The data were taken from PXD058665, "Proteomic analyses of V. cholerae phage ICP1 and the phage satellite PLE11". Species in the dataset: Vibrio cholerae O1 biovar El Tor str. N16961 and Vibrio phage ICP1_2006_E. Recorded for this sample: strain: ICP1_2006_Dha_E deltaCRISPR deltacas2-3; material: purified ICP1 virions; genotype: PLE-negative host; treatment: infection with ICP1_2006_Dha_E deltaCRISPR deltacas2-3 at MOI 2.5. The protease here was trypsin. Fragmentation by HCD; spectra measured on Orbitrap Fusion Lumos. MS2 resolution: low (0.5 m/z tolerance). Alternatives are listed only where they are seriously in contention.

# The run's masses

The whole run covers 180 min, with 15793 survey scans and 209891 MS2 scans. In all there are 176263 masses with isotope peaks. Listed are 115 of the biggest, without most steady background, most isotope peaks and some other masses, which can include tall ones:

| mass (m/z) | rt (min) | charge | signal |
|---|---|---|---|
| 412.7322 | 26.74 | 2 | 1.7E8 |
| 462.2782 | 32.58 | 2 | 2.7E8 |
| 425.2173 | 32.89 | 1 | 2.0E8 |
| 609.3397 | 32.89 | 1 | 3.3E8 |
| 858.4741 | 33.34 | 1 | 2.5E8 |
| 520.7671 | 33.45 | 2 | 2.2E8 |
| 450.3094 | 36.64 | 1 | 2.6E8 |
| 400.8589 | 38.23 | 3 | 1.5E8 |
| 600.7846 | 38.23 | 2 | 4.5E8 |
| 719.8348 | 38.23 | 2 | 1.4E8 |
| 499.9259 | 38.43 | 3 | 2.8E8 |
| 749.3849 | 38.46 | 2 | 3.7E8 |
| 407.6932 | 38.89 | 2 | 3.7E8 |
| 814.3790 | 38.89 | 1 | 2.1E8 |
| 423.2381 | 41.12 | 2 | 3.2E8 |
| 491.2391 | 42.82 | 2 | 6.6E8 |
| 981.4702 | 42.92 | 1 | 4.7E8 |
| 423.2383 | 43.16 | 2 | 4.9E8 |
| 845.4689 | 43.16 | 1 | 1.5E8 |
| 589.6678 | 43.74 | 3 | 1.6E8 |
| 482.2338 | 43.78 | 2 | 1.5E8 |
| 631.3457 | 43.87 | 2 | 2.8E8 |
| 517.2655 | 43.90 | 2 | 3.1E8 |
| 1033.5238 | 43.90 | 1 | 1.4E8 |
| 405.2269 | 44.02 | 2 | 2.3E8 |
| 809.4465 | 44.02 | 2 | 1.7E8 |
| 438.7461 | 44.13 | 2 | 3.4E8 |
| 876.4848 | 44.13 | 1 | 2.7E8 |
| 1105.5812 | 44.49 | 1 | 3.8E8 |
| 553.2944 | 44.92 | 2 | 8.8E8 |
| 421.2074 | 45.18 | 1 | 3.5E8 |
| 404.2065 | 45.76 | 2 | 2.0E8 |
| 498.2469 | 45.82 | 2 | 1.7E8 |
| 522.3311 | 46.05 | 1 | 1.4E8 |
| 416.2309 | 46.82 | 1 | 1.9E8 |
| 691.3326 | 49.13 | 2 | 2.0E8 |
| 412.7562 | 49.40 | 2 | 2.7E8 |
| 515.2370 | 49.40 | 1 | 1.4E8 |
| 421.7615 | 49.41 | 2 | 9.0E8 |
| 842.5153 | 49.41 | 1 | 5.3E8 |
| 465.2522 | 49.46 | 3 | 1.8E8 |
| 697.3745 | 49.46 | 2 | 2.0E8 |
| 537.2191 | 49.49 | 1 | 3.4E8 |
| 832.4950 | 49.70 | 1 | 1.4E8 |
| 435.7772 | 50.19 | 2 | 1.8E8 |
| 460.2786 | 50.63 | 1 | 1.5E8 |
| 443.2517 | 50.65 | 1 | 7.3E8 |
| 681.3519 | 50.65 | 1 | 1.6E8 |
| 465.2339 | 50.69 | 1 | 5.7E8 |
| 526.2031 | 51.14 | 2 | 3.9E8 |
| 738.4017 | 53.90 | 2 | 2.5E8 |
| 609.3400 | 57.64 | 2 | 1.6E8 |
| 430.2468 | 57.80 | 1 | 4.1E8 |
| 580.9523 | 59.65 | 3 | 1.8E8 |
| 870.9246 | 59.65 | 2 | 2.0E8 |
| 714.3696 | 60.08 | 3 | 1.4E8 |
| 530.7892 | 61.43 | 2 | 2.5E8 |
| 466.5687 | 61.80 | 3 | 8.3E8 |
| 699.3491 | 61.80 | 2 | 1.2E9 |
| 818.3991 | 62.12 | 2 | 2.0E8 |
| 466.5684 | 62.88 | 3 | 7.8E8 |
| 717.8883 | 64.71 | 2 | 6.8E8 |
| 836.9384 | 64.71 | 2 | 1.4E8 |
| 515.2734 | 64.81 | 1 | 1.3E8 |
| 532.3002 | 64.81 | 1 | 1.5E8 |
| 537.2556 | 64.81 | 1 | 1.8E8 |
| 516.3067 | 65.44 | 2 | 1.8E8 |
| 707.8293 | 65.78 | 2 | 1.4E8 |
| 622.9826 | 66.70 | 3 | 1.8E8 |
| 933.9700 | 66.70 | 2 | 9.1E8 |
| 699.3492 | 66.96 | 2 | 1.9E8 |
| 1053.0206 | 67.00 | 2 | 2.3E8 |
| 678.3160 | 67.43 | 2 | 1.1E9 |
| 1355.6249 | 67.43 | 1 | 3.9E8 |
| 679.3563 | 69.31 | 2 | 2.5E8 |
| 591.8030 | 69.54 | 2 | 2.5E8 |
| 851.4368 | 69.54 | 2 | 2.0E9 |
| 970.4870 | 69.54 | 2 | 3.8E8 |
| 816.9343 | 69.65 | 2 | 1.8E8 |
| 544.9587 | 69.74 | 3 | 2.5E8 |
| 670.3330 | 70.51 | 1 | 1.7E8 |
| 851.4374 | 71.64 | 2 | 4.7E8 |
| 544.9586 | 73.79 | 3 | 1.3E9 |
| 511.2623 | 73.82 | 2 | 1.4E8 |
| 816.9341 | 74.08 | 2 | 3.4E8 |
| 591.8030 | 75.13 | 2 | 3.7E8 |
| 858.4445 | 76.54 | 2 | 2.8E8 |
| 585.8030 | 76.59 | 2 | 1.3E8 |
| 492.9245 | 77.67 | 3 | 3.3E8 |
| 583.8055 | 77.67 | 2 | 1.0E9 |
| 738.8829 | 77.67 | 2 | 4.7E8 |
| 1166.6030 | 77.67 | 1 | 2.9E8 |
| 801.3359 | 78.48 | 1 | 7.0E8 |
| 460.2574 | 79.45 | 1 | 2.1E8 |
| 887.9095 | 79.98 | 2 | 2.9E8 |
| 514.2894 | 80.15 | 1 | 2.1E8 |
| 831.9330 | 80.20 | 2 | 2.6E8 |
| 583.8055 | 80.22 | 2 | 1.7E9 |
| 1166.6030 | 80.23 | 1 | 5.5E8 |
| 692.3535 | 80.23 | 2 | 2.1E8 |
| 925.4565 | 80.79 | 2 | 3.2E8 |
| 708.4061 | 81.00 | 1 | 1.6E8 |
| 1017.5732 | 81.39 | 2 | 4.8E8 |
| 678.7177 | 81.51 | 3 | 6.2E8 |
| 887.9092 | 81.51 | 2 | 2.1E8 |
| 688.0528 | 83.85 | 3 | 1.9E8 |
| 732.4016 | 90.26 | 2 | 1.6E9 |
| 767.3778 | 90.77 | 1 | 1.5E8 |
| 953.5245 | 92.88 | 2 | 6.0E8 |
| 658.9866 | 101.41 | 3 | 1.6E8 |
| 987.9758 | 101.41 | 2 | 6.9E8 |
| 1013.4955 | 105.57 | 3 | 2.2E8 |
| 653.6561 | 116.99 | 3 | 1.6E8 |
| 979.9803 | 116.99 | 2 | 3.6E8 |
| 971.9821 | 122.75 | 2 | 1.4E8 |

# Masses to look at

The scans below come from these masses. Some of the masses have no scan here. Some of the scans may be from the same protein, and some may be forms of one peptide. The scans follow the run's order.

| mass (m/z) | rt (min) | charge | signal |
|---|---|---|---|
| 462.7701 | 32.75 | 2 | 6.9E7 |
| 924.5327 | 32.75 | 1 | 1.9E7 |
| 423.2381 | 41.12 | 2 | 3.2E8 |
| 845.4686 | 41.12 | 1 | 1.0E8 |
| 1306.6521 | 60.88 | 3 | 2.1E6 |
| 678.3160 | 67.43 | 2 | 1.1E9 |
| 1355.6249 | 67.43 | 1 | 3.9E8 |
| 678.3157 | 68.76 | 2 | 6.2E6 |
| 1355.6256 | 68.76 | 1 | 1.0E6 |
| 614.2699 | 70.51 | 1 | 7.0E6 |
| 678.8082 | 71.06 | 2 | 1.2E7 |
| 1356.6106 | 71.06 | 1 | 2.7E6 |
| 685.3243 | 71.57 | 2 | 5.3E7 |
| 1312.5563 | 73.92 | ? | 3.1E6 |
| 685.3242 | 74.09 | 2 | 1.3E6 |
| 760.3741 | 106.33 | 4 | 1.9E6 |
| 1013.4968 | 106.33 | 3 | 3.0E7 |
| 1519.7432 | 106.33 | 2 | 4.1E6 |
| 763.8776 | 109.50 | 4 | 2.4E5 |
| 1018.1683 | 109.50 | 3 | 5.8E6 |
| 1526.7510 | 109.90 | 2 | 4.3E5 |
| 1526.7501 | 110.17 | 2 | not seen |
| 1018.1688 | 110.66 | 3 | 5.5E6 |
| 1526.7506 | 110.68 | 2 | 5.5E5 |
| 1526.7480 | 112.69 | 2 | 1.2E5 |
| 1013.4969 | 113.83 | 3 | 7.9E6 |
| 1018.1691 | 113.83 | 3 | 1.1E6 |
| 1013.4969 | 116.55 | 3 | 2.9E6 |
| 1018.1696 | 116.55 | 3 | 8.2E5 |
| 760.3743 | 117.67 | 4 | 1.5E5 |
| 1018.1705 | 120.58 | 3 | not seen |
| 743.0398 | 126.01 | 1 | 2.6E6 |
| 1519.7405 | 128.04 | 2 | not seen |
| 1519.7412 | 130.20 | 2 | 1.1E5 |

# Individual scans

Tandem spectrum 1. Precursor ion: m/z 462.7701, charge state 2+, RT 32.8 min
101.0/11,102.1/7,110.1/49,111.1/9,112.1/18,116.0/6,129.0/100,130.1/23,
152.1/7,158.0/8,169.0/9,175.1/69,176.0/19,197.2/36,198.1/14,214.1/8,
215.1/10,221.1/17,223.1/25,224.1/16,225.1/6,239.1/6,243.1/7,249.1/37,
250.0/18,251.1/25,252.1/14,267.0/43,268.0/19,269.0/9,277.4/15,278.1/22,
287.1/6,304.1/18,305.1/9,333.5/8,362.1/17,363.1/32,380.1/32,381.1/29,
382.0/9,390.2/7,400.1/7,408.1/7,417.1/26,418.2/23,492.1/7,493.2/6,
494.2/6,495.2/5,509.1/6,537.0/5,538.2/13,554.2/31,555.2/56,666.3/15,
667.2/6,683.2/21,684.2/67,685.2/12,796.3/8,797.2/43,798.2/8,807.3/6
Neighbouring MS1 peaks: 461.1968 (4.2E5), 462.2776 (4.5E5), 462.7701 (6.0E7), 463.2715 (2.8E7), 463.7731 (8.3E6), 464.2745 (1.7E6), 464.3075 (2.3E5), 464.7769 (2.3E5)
Suggested sequence: KIEHIQ(+0.98)R
Assignment confidence: 99%
Other contenders: none found
Annotation:
175.1 y_1
304.1 y_2
417.1 y_3
554.2 y_4
683.2 y_5
796.3 y_6
158.0 y_1-NH3
287.1 y_2-NH3
400.1 y_3-NH3
666.3 y_5-NH3
101.0 a_1
214.1 a_2
110.1 Imm-H
667.2 y_5-NH3 M+1

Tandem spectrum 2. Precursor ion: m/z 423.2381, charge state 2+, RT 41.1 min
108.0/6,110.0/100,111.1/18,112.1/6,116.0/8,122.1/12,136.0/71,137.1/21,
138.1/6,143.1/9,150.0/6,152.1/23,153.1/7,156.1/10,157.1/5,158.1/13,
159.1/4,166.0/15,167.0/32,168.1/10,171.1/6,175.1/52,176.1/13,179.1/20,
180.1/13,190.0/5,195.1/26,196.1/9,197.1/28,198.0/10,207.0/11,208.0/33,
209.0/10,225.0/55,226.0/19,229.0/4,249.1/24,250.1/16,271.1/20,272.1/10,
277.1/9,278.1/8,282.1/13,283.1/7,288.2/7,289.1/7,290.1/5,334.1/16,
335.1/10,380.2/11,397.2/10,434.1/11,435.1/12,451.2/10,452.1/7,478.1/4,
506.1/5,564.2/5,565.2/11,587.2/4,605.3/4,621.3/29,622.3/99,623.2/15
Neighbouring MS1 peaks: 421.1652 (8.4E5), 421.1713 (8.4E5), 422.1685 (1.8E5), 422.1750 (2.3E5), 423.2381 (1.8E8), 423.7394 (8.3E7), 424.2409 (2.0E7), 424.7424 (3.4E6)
Suggested sequence: SHGIYIR
Assignment confidence: 99%
Other contenders: none found
Annotation:
175.1 y_1
288.2 y_2
451.2 y_3
564.2 y_4
621.3 y_5
225.0 b_2
282.1 b_3
158.1 y_1-NH3
207.0 b_2-H2O
197.1 a_2
110.0 Imm-H
136.0 Imm-Y

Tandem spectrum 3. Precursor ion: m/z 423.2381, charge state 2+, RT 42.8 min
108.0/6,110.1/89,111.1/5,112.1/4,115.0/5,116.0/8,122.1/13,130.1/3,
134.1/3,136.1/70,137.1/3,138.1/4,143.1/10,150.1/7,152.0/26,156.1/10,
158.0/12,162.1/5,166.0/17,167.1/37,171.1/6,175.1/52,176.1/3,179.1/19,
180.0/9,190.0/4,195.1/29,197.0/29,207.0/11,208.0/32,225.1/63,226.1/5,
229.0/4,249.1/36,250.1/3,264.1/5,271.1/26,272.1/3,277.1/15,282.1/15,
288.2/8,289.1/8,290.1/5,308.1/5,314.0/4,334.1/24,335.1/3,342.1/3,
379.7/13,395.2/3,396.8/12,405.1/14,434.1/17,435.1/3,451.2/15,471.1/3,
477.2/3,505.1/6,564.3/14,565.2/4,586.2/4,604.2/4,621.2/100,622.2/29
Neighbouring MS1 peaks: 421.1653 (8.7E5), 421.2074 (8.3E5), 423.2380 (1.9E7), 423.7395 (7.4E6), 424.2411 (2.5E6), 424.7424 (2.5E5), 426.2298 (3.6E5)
The same precursor as scan 2, but 2 min later. Shared peaks include scan 2's b_2, b_3, y_1, y_2, y_3, y_4 and y_5.
Suggested sequence: SHGIYIR
Assignment confidence: 99%
Other contenders: none found
Annotation:
175.1 y_1
288.2 y_2
451.2 y_3
564.3 y_4
621.2 y_5
379.7 y_6 2+
225.1 b_2
282.1 b_3
395.2 b_4
158.0 y_1-NH3
271.1 y_2-NH3
207.0 b_2-H2O
264.1 b_3-H2O
197.0 a_2
110.1 Imm-H
136.1 Imm-Y
565.2 y_4 M+1
622.2 y_5 M+1

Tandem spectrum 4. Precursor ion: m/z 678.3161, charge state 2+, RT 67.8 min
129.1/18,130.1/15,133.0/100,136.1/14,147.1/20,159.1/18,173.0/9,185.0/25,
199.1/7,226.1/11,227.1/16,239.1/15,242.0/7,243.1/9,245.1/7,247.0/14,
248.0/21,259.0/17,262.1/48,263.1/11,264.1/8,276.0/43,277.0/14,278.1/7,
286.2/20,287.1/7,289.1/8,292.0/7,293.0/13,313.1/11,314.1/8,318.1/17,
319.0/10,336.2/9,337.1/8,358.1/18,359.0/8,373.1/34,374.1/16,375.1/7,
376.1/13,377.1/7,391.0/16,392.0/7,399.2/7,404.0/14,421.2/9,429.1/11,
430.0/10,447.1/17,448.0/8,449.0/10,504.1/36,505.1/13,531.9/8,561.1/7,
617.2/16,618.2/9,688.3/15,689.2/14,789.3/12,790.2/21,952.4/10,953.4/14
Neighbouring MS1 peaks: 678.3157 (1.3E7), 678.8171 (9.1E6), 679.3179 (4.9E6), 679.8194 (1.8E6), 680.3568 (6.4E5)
Suggested sequence: DC(+57.02)QYTALLEDK
Assignment confidence: 99%
Other contenders: none found
Annotation:
147.1 y_1
262.1 y_2
391.0 y_3
504.1 y_4
617.2 y_5
688.3 y_6
789.3 y_7
952.4 y_8
276.0 b_2
404.0 b_3
129.1 y_1-H2O
245.1 y_2-NH3
373.1 y_3-H2O
531.9 y_9-H2O 2+
248.0 a_2
376.1 a_3
136.1 Imm-Y
505.1 y_4 M+1

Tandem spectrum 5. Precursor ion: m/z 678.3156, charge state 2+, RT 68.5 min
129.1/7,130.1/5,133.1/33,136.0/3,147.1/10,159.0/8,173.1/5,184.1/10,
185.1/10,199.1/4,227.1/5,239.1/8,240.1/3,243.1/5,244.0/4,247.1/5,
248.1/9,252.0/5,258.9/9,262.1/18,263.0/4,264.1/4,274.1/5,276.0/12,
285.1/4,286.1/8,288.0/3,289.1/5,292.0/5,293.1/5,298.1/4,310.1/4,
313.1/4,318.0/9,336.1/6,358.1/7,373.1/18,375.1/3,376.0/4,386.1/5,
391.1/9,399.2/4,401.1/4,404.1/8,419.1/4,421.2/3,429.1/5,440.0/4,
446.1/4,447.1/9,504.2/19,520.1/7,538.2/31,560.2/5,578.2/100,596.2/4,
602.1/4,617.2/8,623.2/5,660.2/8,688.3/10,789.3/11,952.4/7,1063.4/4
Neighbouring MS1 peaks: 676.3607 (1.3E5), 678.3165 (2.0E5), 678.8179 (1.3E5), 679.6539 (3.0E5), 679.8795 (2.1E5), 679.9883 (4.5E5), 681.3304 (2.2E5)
The same precursor as scan 4. The peaks in common include scan 4's y_1, y_2, y_3, y_4, y_5, y_6, y_7 and y_8.
Suggested sequence: DC(+57.02)QYTALLEDK
Assignment confidence: 99%
Other contenders: none found
Annotation:
147.1 y_1
262.1 y_2
391.1 y_3
504.2 y_4
617.2 y_5
688.3 y_6
789.3 y_7
952.4 y_8
276.0 b_2
404.1 b_3
129.1 y_1-H2O
373.1 y_3-H2O
1063.4 y_9-NH3
258.9 b_2-NH3
248.1 a_2
376.0 a_3
136.0 Imm-Y

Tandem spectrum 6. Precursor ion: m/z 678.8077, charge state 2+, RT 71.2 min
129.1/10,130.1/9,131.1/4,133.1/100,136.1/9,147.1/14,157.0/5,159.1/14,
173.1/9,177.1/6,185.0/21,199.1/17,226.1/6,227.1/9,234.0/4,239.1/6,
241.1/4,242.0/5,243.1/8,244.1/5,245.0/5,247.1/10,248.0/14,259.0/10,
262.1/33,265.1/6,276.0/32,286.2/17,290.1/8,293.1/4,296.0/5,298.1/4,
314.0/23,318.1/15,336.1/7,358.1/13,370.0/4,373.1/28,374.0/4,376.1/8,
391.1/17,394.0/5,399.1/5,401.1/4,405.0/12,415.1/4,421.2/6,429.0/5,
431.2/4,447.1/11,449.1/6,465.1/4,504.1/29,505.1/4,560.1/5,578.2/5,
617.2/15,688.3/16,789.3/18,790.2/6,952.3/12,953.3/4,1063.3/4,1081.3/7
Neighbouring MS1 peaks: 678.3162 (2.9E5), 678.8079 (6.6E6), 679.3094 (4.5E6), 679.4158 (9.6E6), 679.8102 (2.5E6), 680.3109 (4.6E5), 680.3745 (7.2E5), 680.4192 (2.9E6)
Compared with scan 4, this peptide measures about 0.98 Da heavier. Recurring here: scan 4's y_1, y_2, y_3, y_4, y_5, y_6, y_7 and y_8.
Suggested sequence: DC(+57.02)Q(+0.98)YTALLEDK
Assignment confidence: 99%
Other contenders: none found
Annotation:
147.1 y_1
262.1 y_2
391.1 y_3
504.1 y_4
617.2 y_5
688.3 y_6
789.3 y_7
952.3 y_8
1081.3 y_9
276.0 b_2
405.0 b_3
129.1 y_1-H2O
373.1 y_3-H2O
1063.3 y_9-H2O
248.0 a_2
136.1 Imm-Y
505.1 y_4 M+1
790.2 y_7 M+1
953.3 y_8 M+1

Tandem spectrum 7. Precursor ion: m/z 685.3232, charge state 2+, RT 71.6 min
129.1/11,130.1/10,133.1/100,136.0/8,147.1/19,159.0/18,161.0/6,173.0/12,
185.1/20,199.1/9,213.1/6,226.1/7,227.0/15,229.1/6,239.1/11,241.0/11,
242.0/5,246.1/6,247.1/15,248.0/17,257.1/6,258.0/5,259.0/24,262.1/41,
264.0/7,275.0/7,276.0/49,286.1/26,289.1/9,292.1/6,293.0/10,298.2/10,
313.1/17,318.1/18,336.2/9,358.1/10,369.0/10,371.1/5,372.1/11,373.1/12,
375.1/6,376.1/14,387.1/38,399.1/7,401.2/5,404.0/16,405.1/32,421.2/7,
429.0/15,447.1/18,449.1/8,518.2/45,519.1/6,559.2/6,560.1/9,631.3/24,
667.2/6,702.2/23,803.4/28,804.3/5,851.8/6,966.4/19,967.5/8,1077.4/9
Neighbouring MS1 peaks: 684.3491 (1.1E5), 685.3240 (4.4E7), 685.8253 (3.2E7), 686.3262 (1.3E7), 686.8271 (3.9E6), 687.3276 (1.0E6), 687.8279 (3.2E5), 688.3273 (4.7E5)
Suggested sequence: no peptide assigned

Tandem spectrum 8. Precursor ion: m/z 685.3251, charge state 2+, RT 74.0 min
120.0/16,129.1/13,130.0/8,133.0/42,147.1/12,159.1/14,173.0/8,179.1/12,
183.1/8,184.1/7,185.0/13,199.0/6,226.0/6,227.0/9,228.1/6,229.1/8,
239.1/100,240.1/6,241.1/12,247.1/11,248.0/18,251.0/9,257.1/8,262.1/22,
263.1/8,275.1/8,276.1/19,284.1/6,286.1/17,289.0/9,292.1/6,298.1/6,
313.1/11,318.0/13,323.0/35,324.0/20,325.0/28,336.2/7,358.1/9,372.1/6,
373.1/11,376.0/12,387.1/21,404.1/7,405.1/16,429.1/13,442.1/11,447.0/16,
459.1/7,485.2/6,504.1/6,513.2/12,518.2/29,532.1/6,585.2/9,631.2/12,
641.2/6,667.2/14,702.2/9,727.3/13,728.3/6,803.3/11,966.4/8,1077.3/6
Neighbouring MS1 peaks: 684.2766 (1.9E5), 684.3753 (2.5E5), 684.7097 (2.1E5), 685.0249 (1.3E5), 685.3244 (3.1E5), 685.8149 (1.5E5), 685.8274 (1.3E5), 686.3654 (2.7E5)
Suggested sequence: not identified

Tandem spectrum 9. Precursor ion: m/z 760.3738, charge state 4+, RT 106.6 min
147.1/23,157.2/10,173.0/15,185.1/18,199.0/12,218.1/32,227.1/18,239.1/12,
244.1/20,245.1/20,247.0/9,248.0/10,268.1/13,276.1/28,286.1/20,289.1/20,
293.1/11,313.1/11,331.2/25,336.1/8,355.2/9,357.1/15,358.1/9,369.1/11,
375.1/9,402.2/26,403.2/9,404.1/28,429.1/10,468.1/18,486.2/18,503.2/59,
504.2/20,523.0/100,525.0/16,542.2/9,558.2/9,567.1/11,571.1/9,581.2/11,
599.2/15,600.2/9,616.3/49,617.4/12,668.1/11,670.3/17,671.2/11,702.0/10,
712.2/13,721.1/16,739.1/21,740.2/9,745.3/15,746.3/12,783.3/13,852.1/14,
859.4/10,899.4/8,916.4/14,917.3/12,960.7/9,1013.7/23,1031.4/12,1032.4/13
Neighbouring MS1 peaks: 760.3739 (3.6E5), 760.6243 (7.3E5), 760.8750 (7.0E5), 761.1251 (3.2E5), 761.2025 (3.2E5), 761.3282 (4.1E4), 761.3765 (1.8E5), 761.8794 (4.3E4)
Relative to scan 4, the neutral mass is about 1682.85 Da heavier. Recurring here: that scan's b_2, b_3 and y_1.
Suggested sequence: DC(+57.02)QYTALLEDKILAEDEDGNEITALAK
Assignment confidence: 99%
Other contenders: none found
Annotation:
147.1 y_1
218.1 y_2
331.2 y_3
402.2 y_4
503.2 y_5
616.3 y_6
745.3 y_7
859.4 y_8
916.4 y_9
1031.4 y_10
276.1 b_2
404.1 b_3
567.1 b_4
668.1 b_5
739.1 b_6
899.4 y_9-NH3
248.0 a_2
403.2 y_4 M+1
504.2 y_5 M+1
617.4 y_6 M+1
740.2 b_6 M+1

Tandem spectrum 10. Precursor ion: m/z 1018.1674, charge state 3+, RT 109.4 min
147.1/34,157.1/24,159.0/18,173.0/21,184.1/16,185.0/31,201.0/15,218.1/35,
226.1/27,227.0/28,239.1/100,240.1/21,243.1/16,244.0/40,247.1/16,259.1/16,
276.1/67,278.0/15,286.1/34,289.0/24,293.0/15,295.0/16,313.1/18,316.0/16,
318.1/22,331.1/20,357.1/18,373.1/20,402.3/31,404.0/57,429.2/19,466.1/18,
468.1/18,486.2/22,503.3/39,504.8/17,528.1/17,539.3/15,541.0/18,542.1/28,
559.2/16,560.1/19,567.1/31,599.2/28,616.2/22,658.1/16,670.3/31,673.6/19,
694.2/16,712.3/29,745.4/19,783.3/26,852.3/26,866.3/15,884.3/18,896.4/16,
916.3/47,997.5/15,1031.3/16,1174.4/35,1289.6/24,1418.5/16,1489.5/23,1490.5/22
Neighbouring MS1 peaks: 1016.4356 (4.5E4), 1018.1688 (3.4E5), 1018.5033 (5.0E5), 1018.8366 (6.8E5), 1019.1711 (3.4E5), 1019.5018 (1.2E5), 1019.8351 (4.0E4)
Against scan 9, this peptide measures about 14.01 Da heavier. The peaks in common include scan 9's y_1, y_2, y_3, y_4, y_5, y_6, y_9 and y_10.
Suggested sequence: DC(+57.02)QYTALLEDKILAEDE(+14.02)DGNEITALAK
Assignment confidence: 70%
Other contenders: DC(+57.02)QYTALLEDKILAED(+14.02)EDGNEITALAK, probability 10%; DC(+57.02)QYTALLEDKILAEDED(+14.02)GNEITALAK, probability 5%
Localization is not certain.
Annotation, taking the likeliest candidate:
147.1 y_1
218.1 y_2
331.1 y_3
402.3 y_4
503.3 y_5
616.2 y_6
373.1 y_7 2+
916.3 y_9
1031.3 y_10
1174.4 y_11
1289.6 y_12
1489.5 y_14
276.1 b_2
404.0 b_3
567.1 b_4
852.3 b_7
201.0 y_2-NH3
313.1 y_3-H2O
486.2 y_5-NH3
745.4 y_7 or y_14 2+
1418.5 y_13 or b_25 2+
1490.5 y_14 M+1

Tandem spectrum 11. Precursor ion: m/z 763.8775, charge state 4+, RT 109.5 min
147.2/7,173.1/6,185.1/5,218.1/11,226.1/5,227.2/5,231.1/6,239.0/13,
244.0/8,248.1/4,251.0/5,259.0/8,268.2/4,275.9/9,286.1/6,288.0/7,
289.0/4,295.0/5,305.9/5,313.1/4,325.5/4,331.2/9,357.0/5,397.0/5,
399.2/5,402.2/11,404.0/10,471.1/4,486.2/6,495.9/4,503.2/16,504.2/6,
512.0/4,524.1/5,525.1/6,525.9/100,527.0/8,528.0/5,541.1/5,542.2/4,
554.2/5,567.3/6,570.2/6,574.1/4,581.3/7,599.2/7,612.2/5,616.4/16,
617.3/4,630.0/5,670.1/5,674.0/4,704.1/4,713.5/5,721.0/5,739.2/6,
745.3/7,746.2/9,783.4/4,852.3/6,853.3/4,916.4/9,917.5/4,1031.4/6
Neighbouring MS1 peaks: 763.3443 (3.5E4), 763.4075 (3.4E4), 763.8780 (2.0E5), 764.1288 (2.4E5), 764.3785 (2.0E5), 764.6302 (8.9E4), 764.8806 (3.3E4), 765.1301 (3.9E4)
Suggested sequence: DC(+57.02)QYTALLE(+14.02)DKILAEDEDGNEITALAK
Assignment confidence: 25%
Other contenders: DC(+57.02)QYTALLEDKILAEDE(+14.02)DGNEITALAK, probability 20%; DC(+57.02)QYTALLEDKILAE(+14.02)DEDGNEITALAK, probability 20%; DC(+57.02)QYTALLED(+14.02)KILAEDEDGNEITALAK, probability 10%
Localization is not certain.
Annotation, taking the likeliest candidate:
147.2 y_1
218.1 y_2
331.2 y_3
402.2 y_4
503.2 y_5
616.4 y_6
745.3 y_7
916.4 y_9
1031.4 y_10
275.9 b_2
404.0 b_3
739.2 b_6
852.3 b_7
313.1 y_3-H2O
486.2 y_5-NH3
259.0 b_2-NH3
504.2 y_5 M+1
617.3 y_6 M+1
853.3 b_7 M+1
917.5 y_9 M+1

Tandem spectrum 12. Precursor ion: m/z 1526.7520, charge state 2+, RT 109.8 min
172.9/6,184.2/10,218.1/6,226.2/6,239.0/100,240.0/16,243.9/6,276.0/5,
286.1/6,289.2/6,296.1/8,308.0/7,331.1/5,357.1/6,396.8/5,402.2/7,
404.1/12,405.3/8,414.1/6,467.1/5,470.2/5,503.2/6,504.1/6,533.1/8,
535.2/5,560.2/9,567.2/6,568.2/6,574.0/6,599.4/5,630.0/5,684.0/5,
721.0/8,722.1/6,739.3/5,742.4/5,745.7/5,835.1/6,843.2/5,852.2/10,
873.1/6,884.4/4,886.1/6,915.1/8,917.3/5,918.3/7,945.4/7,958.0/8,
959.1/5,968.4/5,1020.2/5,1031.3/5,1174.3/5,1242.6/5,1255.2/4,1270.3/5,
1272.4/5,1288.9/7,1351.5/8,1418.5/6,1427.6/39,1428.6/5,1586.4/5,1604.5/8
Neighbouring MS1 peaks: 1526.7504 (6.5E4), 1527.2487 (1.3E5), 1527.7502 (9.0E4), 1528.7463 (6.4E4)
Suggested sequence: DC(+57.02)QYTALLE(+14.02)DKILAEDEDGNEITALAK
Assignment confidence: 25%
Other contenders: DC(+57.02)QYTALLEDKILAEDE(+14.02)DGNEITALAK, probability 25%; DC(+57.02)QYTALLED(+14.02)KILAEDEDGNEITALAK, probability 10%; DC(+57.02)QYTALLEDKILAE(+14.02)DEDGNEITALAK, probability 5%
Localization is not certain.
Annotation, taking the likeliest candidate:
218.1 y_2
331.1 y_3
402.2 y_4
503.2 y_5
1031.3 y_10
276.0 b_2
404.1 b_3
567.2 b_4
739.3 b_6
852.2 b_7
1351.5 b_11

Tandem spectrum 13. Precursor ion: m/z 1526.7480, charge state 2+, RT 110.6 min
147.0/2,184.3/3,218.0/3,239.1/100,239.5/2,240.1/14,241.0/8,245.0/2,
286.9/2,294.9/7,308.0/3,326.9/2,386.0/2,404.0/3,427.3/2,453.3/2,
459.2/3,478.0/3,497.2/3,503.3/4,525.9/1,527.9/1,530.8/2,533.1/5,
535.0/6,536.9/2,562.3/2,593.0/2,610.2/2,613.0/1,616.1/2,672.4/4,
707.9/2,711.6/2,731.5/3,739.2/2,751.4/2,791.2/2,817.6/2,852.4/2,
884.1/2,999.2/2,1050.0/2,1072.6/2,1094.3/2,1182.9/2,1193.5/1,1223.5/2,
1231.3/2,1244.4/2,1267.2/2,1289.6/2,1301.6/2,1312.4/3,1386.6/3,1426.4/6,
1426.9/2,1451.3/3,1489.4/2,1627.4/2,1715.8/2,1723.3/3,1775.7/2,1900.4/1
Suggested sequence: unknown

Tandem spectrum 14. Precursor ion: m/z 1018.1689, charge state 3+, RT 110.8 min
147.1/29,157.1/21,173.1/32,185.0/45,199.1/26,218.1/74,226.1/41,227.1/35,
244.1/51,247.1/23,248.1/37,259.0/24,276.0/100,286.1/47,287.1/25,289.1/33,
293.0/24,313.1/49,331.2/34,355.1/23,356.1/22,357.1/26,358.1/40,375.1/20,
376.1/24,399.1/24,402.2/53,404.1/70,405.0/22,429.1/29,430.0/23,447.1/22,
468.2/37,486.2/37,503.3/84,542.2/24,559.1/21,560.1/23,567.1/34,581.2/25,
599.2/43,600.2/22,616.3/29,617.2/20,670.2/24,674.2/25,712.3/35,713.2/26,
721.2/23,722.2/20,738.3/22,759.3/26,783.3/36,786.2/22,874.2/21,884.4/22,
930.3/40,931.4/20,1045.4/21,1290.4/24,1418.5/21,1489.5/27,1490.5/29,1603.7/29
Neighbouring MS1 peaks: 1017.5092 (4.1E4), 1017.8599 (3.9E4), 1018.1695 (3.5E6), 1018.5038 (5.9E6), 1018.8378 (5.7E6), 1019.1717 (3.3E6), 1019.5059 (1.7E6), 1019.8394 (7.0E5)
Against scan 9, the neutral mass is about 14.02 Da heavier. The peaks in common include scan 9's b_3, b_4, y_1, y_2, y_3, y_4, y_5 and y_6. Shifted by that mass: scan 9's y_7 to 759.3, y_9 to 930.3, y_10 to 1045.4.
Suggested sequence: DC(+57.02)QYTALLEDKILAEDEDGNE(+14.02)ITALAK
Assignment confidence: 85%
Other contenders: none found
Annotation:
147.1 y_1
218.1 y_2
331.2 y_3
402.2 y_4
503.3 y_5
616.3 y_6
759.3 y_7
930.3 y_9
1045.4 y_10
1418.5 y_13
276.0 b_2
404.1 b_3
567.1 b_4
313.1 y_3-H2O
721.2 b_6-H2O
248.1 a_2
376.1 a_3
405.0 b_3 M+1
931.4 y_9 M+1

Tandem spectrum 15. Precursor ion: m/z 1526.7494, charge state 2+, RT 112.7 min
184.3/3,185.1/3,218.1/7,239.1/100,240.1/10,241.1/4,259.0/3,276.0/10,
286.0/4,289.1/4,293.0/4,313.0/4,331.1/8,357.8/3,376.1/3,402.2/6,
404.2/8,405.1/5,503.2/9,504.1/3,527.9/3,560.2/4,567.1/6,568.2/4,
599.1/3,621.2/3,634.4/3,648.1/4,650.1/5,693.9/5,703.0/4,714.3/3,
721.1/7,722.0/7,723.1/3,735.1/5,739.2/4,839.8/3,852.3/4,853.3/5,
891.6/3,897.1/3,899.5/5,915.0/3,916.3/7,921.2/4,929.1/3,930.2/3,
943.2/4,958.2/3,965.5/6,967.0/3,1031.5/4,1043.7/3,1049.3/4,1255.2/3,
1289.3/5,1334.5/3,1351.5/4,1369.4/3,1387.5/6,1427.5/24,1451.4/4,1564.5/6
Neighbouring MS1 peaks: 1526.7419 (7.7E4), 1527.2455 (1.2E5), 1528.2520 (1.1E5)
Suggested sequence: DC(+57.02)QYTALLE(+14.02)DKILAEDEDGNEITALAK
Assignment confidence: 50%
Other contenders: DC(+57.02)QYTALLED(+14.02)KILAEDEDGNEITALAK, probability 20%; DC(+57.02)QYTALLEDKILAEDE(+14.02)DGNEITALAK, probability 5%
Localization is not certain.
Annotation, taking the likeliest candidate:
218.1 y_2
331.1 y_3
402.2 y_4
503.2 y_5
916.3 y_9
1031.5 y_10
276.0 b_2
404.2 b_3
567.1 b_4
739.2 b_6
852.3 b_7
1351.5 b_11
899.5 y_9-NH3
1387.5 y_13-NH3
650.1 b_5-H2O
721.1 b_6-H2O
1334.5 b_11-NH3
376.1 a_3
504.1 y_5 M+1

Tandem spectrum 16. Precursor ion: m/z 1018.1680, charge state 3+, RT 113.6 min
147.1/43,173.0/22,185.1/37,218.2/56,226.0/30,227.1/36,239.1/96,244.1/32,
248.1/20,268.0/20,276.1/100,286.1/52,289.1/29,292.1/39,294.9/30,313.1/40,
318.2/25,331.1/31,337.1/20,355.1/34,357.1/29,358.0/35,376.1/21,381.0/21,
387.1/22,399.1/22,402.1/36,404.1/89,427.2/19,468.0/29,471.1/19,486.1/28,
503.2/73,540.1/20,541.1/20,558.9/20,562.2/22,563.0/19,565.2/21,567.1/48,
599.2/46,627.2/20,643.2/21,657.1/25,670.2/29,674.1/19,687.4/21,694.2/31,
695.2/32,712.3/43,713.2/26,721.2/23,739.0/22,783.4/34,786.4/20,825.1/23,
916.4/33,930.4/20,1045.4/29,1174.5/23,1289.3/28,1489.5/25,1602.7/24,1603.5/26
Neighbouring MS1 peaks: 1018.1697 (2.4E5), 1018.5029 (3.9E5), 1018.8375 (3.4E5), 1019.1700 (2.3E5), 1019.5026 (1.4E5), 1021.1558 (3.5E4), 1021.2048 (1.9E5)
Suggested sequence: DC(+57.02)QYTALLEDKILAEDEDGNE(+14.02)ITALAK
Assignment confidence: 45%
Other contenders: DC(+57.02)QYTALLEDKILAEDED(+14.02)GNEITALAK, probability 20%; DC(+57.02)QYTALLEDKILAEDE(+14.02)DGNEITALAK, probability 15%
Localization is not certain.
Annotation, taking the likeliest candidate:
147.1 y_1
218.2 y_2
331.1 y_3
402.1 y_4
503.2 y_5
930.4 y_9
1045.4 y_10
1174.5 y_11
1489.5 y_14
1602.7 y_15
276.1 b_2
404.1 b_3
567.1 b_4
739.0 b_6
313.1 y_3-H2O
387.1 b_3-NH3
721.2 b_6-H2O
248.1 a_2
376.1 a_3
1603.5 y_15 M+1

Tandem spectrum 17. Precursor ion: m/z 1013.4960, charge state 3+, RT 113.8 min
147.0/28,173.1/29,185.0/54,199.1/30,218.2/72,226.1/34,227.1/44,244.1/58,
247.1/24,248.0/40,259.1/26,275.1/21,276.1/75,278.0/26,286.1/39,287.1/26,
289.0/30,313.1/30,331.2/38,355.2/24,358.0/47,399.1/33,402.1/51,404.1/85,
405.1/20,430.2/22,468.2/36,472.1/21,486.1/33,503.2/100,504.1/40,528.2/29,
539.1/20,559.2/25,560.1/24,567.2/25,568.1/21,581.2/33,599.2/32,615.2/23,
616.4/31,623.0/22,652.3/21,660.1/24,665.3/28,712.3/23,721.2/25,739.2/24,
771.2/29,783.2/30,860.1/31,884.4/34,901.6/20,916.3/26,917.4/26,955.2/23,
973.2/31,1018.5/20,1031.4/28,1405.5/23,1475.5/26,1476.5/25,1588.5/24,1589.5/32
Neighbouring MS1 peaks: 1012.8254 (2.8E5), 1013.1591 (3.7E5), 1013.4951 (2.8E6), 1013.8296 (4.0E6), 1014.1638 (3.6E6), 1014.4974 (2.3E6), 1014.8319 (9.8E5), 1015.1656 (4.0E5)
The same neutral mass as scan 9, in a different charge state, but 7 min later. Recurring here: that scan's b_6, y_1, y_2, y_3, y_4, y_5, y_6 and y_10.
Suggested sequence: DC(+57.02)QYTALLEDKILAEDEDGNEITALAK
Assignment confidence: 99%
Other contenders: none found
Annotation:
147.0 y_1
218.2 y_2
331.2 y_3
402.1 y_4
503.2 y_5
616.4 y_6
430.2 y_8 2+
1031.4 y_10
973.2 y_18 2+
276.1 b_2
404.1 b_3
567.2 b_4
739.2 b_6
721.2 b_6-H2O
248.0 a_2
405.1 b_3 M+1
504.1 y_5 M+1

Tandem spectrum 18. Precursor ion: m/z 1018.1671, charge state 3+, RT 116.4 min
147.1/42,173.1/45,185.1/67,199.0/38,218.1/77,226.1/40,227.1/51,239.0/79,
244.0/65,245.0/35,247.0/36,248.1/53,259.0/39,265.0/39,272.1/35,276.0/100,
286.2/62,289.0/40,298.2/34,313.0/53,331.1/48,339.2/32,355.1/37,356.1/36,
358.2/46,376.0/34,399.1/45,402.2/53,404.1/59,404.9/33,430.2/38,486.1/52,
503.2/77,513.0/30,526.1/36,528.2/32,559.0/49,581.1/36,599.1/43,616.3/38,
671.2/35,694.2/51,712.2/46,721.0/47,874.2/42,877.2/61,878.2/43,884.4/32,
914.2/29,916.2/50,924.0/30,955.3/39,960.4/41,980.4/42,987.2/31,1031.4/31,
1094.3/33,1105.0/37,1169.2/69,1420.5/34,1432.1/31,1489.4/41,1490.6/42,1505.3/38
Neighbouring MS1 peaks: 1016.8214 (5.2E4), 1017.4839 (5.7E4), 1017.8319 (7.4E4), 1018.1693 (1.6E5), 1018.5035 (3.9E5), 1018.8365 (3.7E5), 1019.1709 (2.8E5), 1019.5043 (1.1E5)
Suggested sequence: DC(+57.02)QYTALLEDKILAE(+14.02)DEDGNEITALAK
Assignment confidence: 30%
Other contenders: DC(+57.02)QYTALLEDKILAEDE(+14.02)DGNEITALAK, probability 30%; DC(+57.02)QYTALLEDKILAED(+14.02)EDGNEITALAK, probability 10%; DC(+57.02)QYTALLED(+14.02)KILAEDEDGNEITALAK, probability 5%
Localization is not certain.
Annotation, taking the likeliest candidate:
147.1 y_1
218.1 y_2
331.1 y_3
402.2 y_4
503.2 y_5
616.3 y_6
1031.4 y_10
1489.4 y_14
980.4 y_18 2+
276.0 b_2
404.1 b_3
1094.3 b_9
914.2 y_17-NH3 2+
248.1 a_2
376.0 a_3
1490.6 y_14 M+1

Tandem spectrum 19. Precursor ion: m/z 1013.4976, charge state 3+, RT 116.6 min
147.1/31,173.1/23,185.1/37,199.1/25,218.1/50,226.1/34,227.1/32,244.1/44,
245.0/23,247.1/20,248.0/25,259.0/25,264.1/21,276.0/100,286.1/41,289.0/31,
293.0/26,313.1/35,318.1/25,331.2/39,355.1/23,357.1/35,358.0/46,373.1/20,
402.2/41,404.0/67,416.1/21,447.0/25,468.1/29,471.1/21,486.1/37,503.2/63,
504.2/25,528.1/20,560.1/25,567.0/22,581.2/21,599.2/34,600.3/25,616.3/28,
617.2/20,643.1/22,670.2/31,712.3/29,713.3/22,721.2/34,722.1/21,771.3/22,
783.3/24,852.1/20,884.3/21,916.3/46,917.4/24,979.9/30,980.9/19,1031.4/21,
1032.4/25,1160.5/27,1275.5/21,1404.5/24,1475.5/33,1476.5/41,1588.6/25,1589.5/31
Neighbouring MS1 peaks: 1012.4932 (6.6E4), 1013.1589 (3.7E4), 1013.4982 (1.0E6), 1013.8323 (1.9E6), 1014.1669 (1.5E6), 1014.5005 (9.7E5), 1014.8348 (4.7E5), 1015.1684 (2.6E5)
Same precursor as scan 17, but 3 min later. Recurring here: scan 17's b_4, y_1, y_2, y_3, y_4, y_5, y_6 and y_10.
Suggested sequence: DC(+57.02)QYTALLEDKILAEDEDGNEITALAK
Assignment confidence: 99%
Other contenders: none found
Annotation:
147.1 y_1
218.1 y_2
331.2 y_3
402.2 y_4
503.2 y_5
616.3 y_6
373.1 y_7 2+
916.3 y_9
1031.4 y_10
1160.5 y_11
581.2 y_11 2+
1275.5 y_12
1404.5 y_13
1475.5 y_14
1588.6 y_15
276.0 b_2
404.0 b_3
567.0 b_4
313.1 y_3-H2O
721.2 b_6-H2O
248.0 a_2
504.2 y_5 M+1
722.1 b_6-H2O M+1
917.4 y_9 M+1

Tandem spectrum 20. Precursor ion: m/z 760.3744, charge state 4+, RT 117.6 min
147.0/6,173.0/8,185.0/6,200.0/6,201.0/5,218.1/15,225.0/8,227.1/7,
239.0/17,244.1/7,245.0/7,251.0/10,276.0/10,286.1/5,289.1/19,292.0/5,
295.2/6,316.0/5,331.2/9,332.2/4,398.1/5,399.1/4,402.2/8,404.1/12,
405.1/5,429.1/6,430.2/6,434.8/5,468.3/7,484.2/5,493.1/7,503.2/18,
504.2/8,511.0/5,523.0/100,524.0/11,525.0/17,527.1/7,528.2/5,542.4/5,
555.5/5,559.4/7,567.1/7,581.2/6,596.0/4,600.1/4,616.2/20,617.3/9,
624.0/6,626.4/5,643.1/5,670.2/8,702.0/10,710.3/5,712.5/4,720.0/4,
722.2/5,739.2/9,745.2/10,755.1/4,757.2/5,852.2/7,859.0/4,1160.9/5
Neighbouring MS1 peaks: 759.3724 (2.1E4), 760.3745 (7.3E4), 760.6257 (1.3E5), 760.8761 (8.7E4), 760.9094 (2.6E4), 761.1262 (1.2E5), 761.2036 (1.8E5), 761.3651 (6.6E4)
Same neutral mass as scan 17, in a different charge state, but 4 min later. The peaks in common include scan 17's b_4, b_6, y_1, y_2, y_3, y_4, y_5 and y_6.
Suggested sequence: DC(+57.02)QYTALLEDKILAEDEDGNEITALAK
Assignment confidence: 99%
Other contenders: none found
Annotation:
147.0 y_1
218.1 y_2
331.2 y_3
402.2 y_4
503.2 y_5
616.2 y_6
745.2 y_7
276.0 b_2
404.1 b_3
567.1 b_4
739.2 b_6
852.2 b_7
200.0 y_2-H2O
722.2 b_6-NH3
504.2 y_5 M+1
617.3 y_6 M+1

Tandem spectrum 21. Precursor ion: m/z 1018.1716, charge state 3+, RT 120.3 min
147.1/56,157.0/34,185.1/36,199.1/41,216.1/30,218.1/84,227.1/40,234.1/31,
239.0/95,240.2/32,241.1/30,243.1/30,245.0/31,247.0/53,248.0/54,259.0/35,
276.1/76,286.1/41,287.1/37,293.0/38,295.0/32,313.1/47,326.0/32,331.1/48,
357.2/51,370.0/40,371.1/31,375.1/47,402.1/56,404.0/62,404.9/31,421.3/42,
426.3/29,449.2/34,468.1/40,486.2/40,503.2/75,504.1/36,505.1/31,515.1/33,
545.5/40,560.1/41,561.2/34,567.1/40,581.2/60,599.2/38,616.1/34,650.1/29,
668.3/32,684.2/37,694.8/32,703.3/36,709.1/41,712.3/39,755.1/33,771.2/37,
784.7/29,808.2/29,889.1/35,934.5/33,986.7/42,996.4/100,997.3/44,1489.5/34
Suggested sequence: no confident match

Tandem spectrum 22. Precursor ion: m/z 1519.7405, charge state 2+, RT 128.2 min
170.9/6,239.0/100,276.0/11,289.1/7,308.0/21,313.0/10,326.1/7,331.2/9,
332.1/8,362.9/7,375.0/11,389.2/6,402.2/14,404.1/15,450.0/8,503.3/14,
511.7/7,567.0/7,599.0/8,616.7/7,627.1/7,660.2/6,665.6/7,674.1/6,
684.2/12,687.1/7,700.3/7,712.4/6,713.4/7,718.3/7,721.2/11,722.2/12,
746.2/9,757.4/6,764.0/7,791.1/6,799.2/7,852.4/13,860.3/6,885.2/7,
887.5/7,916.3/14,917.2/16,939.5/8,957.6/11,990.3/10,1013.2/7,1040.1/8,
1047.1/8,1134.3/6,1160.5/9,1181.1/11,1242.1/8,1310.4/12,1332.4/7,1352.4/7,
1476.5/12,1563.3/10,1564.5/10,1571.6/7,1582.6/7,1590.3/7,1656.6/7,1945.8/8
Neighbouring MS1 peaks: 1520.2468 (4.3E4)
Same neutral mass as scan 17, at another charge, but 14 min later. Recurring here: that scan's b_2, b_3, b_4, y_3, y_4 and y_5.
Suggested sequence: DC(+57.02)QYTALLEDKILAEDEDGNEITALAK
Assignment confidence: 90%
Other contenders: none found
Annotation:
331.2 y_3
402.2 y_4
503.3 y_5
916.3 y_9
1160.5 y_11
276.0 b_2
404.1 b_3
567.0 b_4
852.4 b_7
721.2 b_6-H2O
722.2 b_6-NH3

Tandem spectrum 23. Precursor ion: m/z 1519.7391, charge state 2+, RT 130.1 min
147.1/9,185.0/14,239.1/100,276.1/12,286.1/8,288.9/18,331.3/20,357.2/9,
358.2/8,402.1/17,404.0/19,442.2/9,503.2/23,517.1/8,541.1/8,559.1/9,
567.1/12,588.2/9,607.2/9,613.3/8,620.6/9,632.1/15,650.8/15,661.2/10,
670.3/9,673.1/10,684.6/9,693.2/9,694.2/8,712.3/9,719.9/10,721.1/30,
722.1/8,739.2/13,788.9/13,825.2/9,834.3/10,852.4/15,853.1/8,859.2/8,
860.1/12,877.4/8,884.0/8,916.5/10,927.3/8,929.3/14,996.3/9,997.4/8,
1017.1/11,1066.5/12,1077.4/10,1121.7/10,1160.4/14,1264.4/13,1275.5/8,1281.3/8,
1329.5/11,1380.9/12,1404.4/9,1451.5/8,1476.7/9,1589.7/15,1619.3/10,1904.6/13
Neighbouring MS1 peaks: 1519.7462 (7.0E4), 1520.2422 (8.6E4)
The same neutral mass as scan 9, at another charge, but 24 min later. The peaks in common include scan 9's b_4, b_6, y_1, y_3, y_4, y_5, y_8 and y_9.
Suggested sequence: DC(+57.02)QYTALLEDKILAEDEDGNEITALAK
Assignment confidence: 99%
Other contenders: none found
Annotation:
147.1 y_1
331.3 y_3
402.1 y_4
503.2 y_5
859.2 y_8
916.5 y_9
1160.4 y_11
1275.5 y_12
1404.4 y_13
276.1 b_2
404.0 b_3
567.1 b_4
739.2 b_6
852.4 b_7
721.1 b_6-H2O
834.3 b_7-H2O
1077.4 b_9-NH3

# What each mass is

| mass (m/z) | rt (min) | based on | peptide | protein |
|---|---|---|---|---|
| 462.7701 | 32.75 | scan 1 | KIEHIQ(+0.98)R | ORF122 |
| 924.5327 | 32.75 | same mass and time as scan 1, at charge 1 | KIEHIQ(+0.98)R | ORF122 |
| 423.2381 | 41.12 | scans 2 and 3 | SHGIYIR | ORF122 |
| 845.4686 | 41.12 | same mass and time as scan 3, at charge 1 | SHGIYIR | ORF122 |
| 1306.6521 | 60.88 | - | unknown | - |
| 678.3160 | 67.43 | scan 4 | DC(+57.02)QYTALLEDK | ORF122 |
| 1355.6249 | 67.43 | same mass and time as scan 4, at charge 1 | DC(+57.02)QYTALLEDK | ORF122 |
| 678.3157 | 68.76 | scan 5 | DC(+57.02)QYTALLEDK | ORF122 |
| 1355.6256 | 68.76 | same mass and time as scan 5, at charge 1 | DC(+57.02)QYTALLEDK | ORF122 |
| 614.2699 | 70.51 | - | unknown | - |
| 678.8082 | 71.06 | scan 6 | DC(+57.02)Q(+0.98)YTALLEDK | ORF122 |
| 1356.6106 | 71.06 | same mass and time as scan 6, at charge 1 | DC(+57.02)Q(+0.98)YTALLEDK | ORF122 |
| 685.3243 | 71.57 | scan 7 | unknown | - |
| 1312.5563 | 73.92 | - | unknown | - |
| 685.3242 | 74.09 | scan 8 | unknown | - |
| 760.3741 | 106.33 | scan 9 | DC(+57.02)QYTALLEDKILAEDEDGNEITALAK | ORF122 |
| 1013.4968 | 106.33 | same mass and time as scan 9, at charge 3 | DC(+57.02)QYTALLEDKILAEDEDGNEITALAK | ORF122 |
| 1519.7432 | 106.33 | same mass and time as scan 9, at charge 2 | DC(+57.02)QYTALLEDKILAEDEDGNEITALAK | ORF122 |
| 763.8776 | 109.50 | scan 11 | DC(+57.02)QYTALLE(+14.02)DKILAEDEDGNEITALAK (only a guess) | ORF122, if the peptide is right |
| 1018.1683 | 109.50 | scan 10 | DC(+57.02)QYTALLEDKILAEDE(+14.02)DGNEITALAK (site uncertain) | ORF122 |
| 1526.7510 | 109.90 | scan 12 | DC(+57.02)QYTALLE(+14.02)DKILAEDEDGNEITALAK (only a guess) | ORF122, if the peptide is right |
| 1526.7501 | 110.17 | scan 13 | unknown | - |
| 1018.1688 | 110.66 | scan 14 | DC(+57.02)QYTALLEDKILAEDEDGNE(+14.02)ITALAK | ORF122 |
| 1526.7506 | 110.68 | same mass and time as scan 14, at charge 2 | DC(+57.02)QYTALLEDKILAEDEDGNE(+14.02)ITALAK | ORF122 |
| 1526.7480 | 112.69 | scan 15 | DC(+57.02)QYTALLE(+14.02)DKILAEDEDGNEITALAK (only a guess) | ORF122, if the peptide is right |
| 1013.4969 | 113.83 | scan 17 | DC(+57.02)QYTALLEDKILAEDEDGNEITALAK | ORF122 |
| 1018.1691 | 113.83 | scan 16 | DC(+57.02)QYTALLEDKILAEDEDGNE(+14.02)ITALAK (only a guess) | ORF122, if the peptide is right |
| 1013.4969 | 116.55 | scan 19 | DC(+57.02)QYTALLEDKILAEDEDGNEITALAK | ORF122 |
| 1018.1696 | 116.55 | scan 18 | DC(+57.02)QYTALLEDKILAE(+14.02)DEDGNEITALAK (only a guess) | ORF122, if the peptide is right |
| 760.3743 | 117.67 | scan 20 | DC(+57.02)QYTALLEDKILAEDEDGNEITALAK | ORF122 |
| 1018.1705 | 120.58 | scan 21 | unknown | - |
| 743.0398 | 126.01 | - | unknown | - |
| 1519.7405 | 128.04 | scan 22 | DC(+57.02)QYTALLEDKILAEDEDGNEITALAK | ORF122 |
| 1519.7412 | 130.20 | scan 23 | DC(+57.02)QYTALLEDKILAEDEDGNEITALAK | ORF122 |

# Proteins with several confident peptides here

- Scans 1, 2, 3, 4, 5, 6, 9, 10, 14, 17, 19, 20, 22 and 23: 4 peptides of Putative major head protein (ORF122, F1D1E5, Vibrio phage ICP1). These scans cover residues 117-157 of its 339 residues. Scans 11, 12, 15, 16 and 18 may belong here too.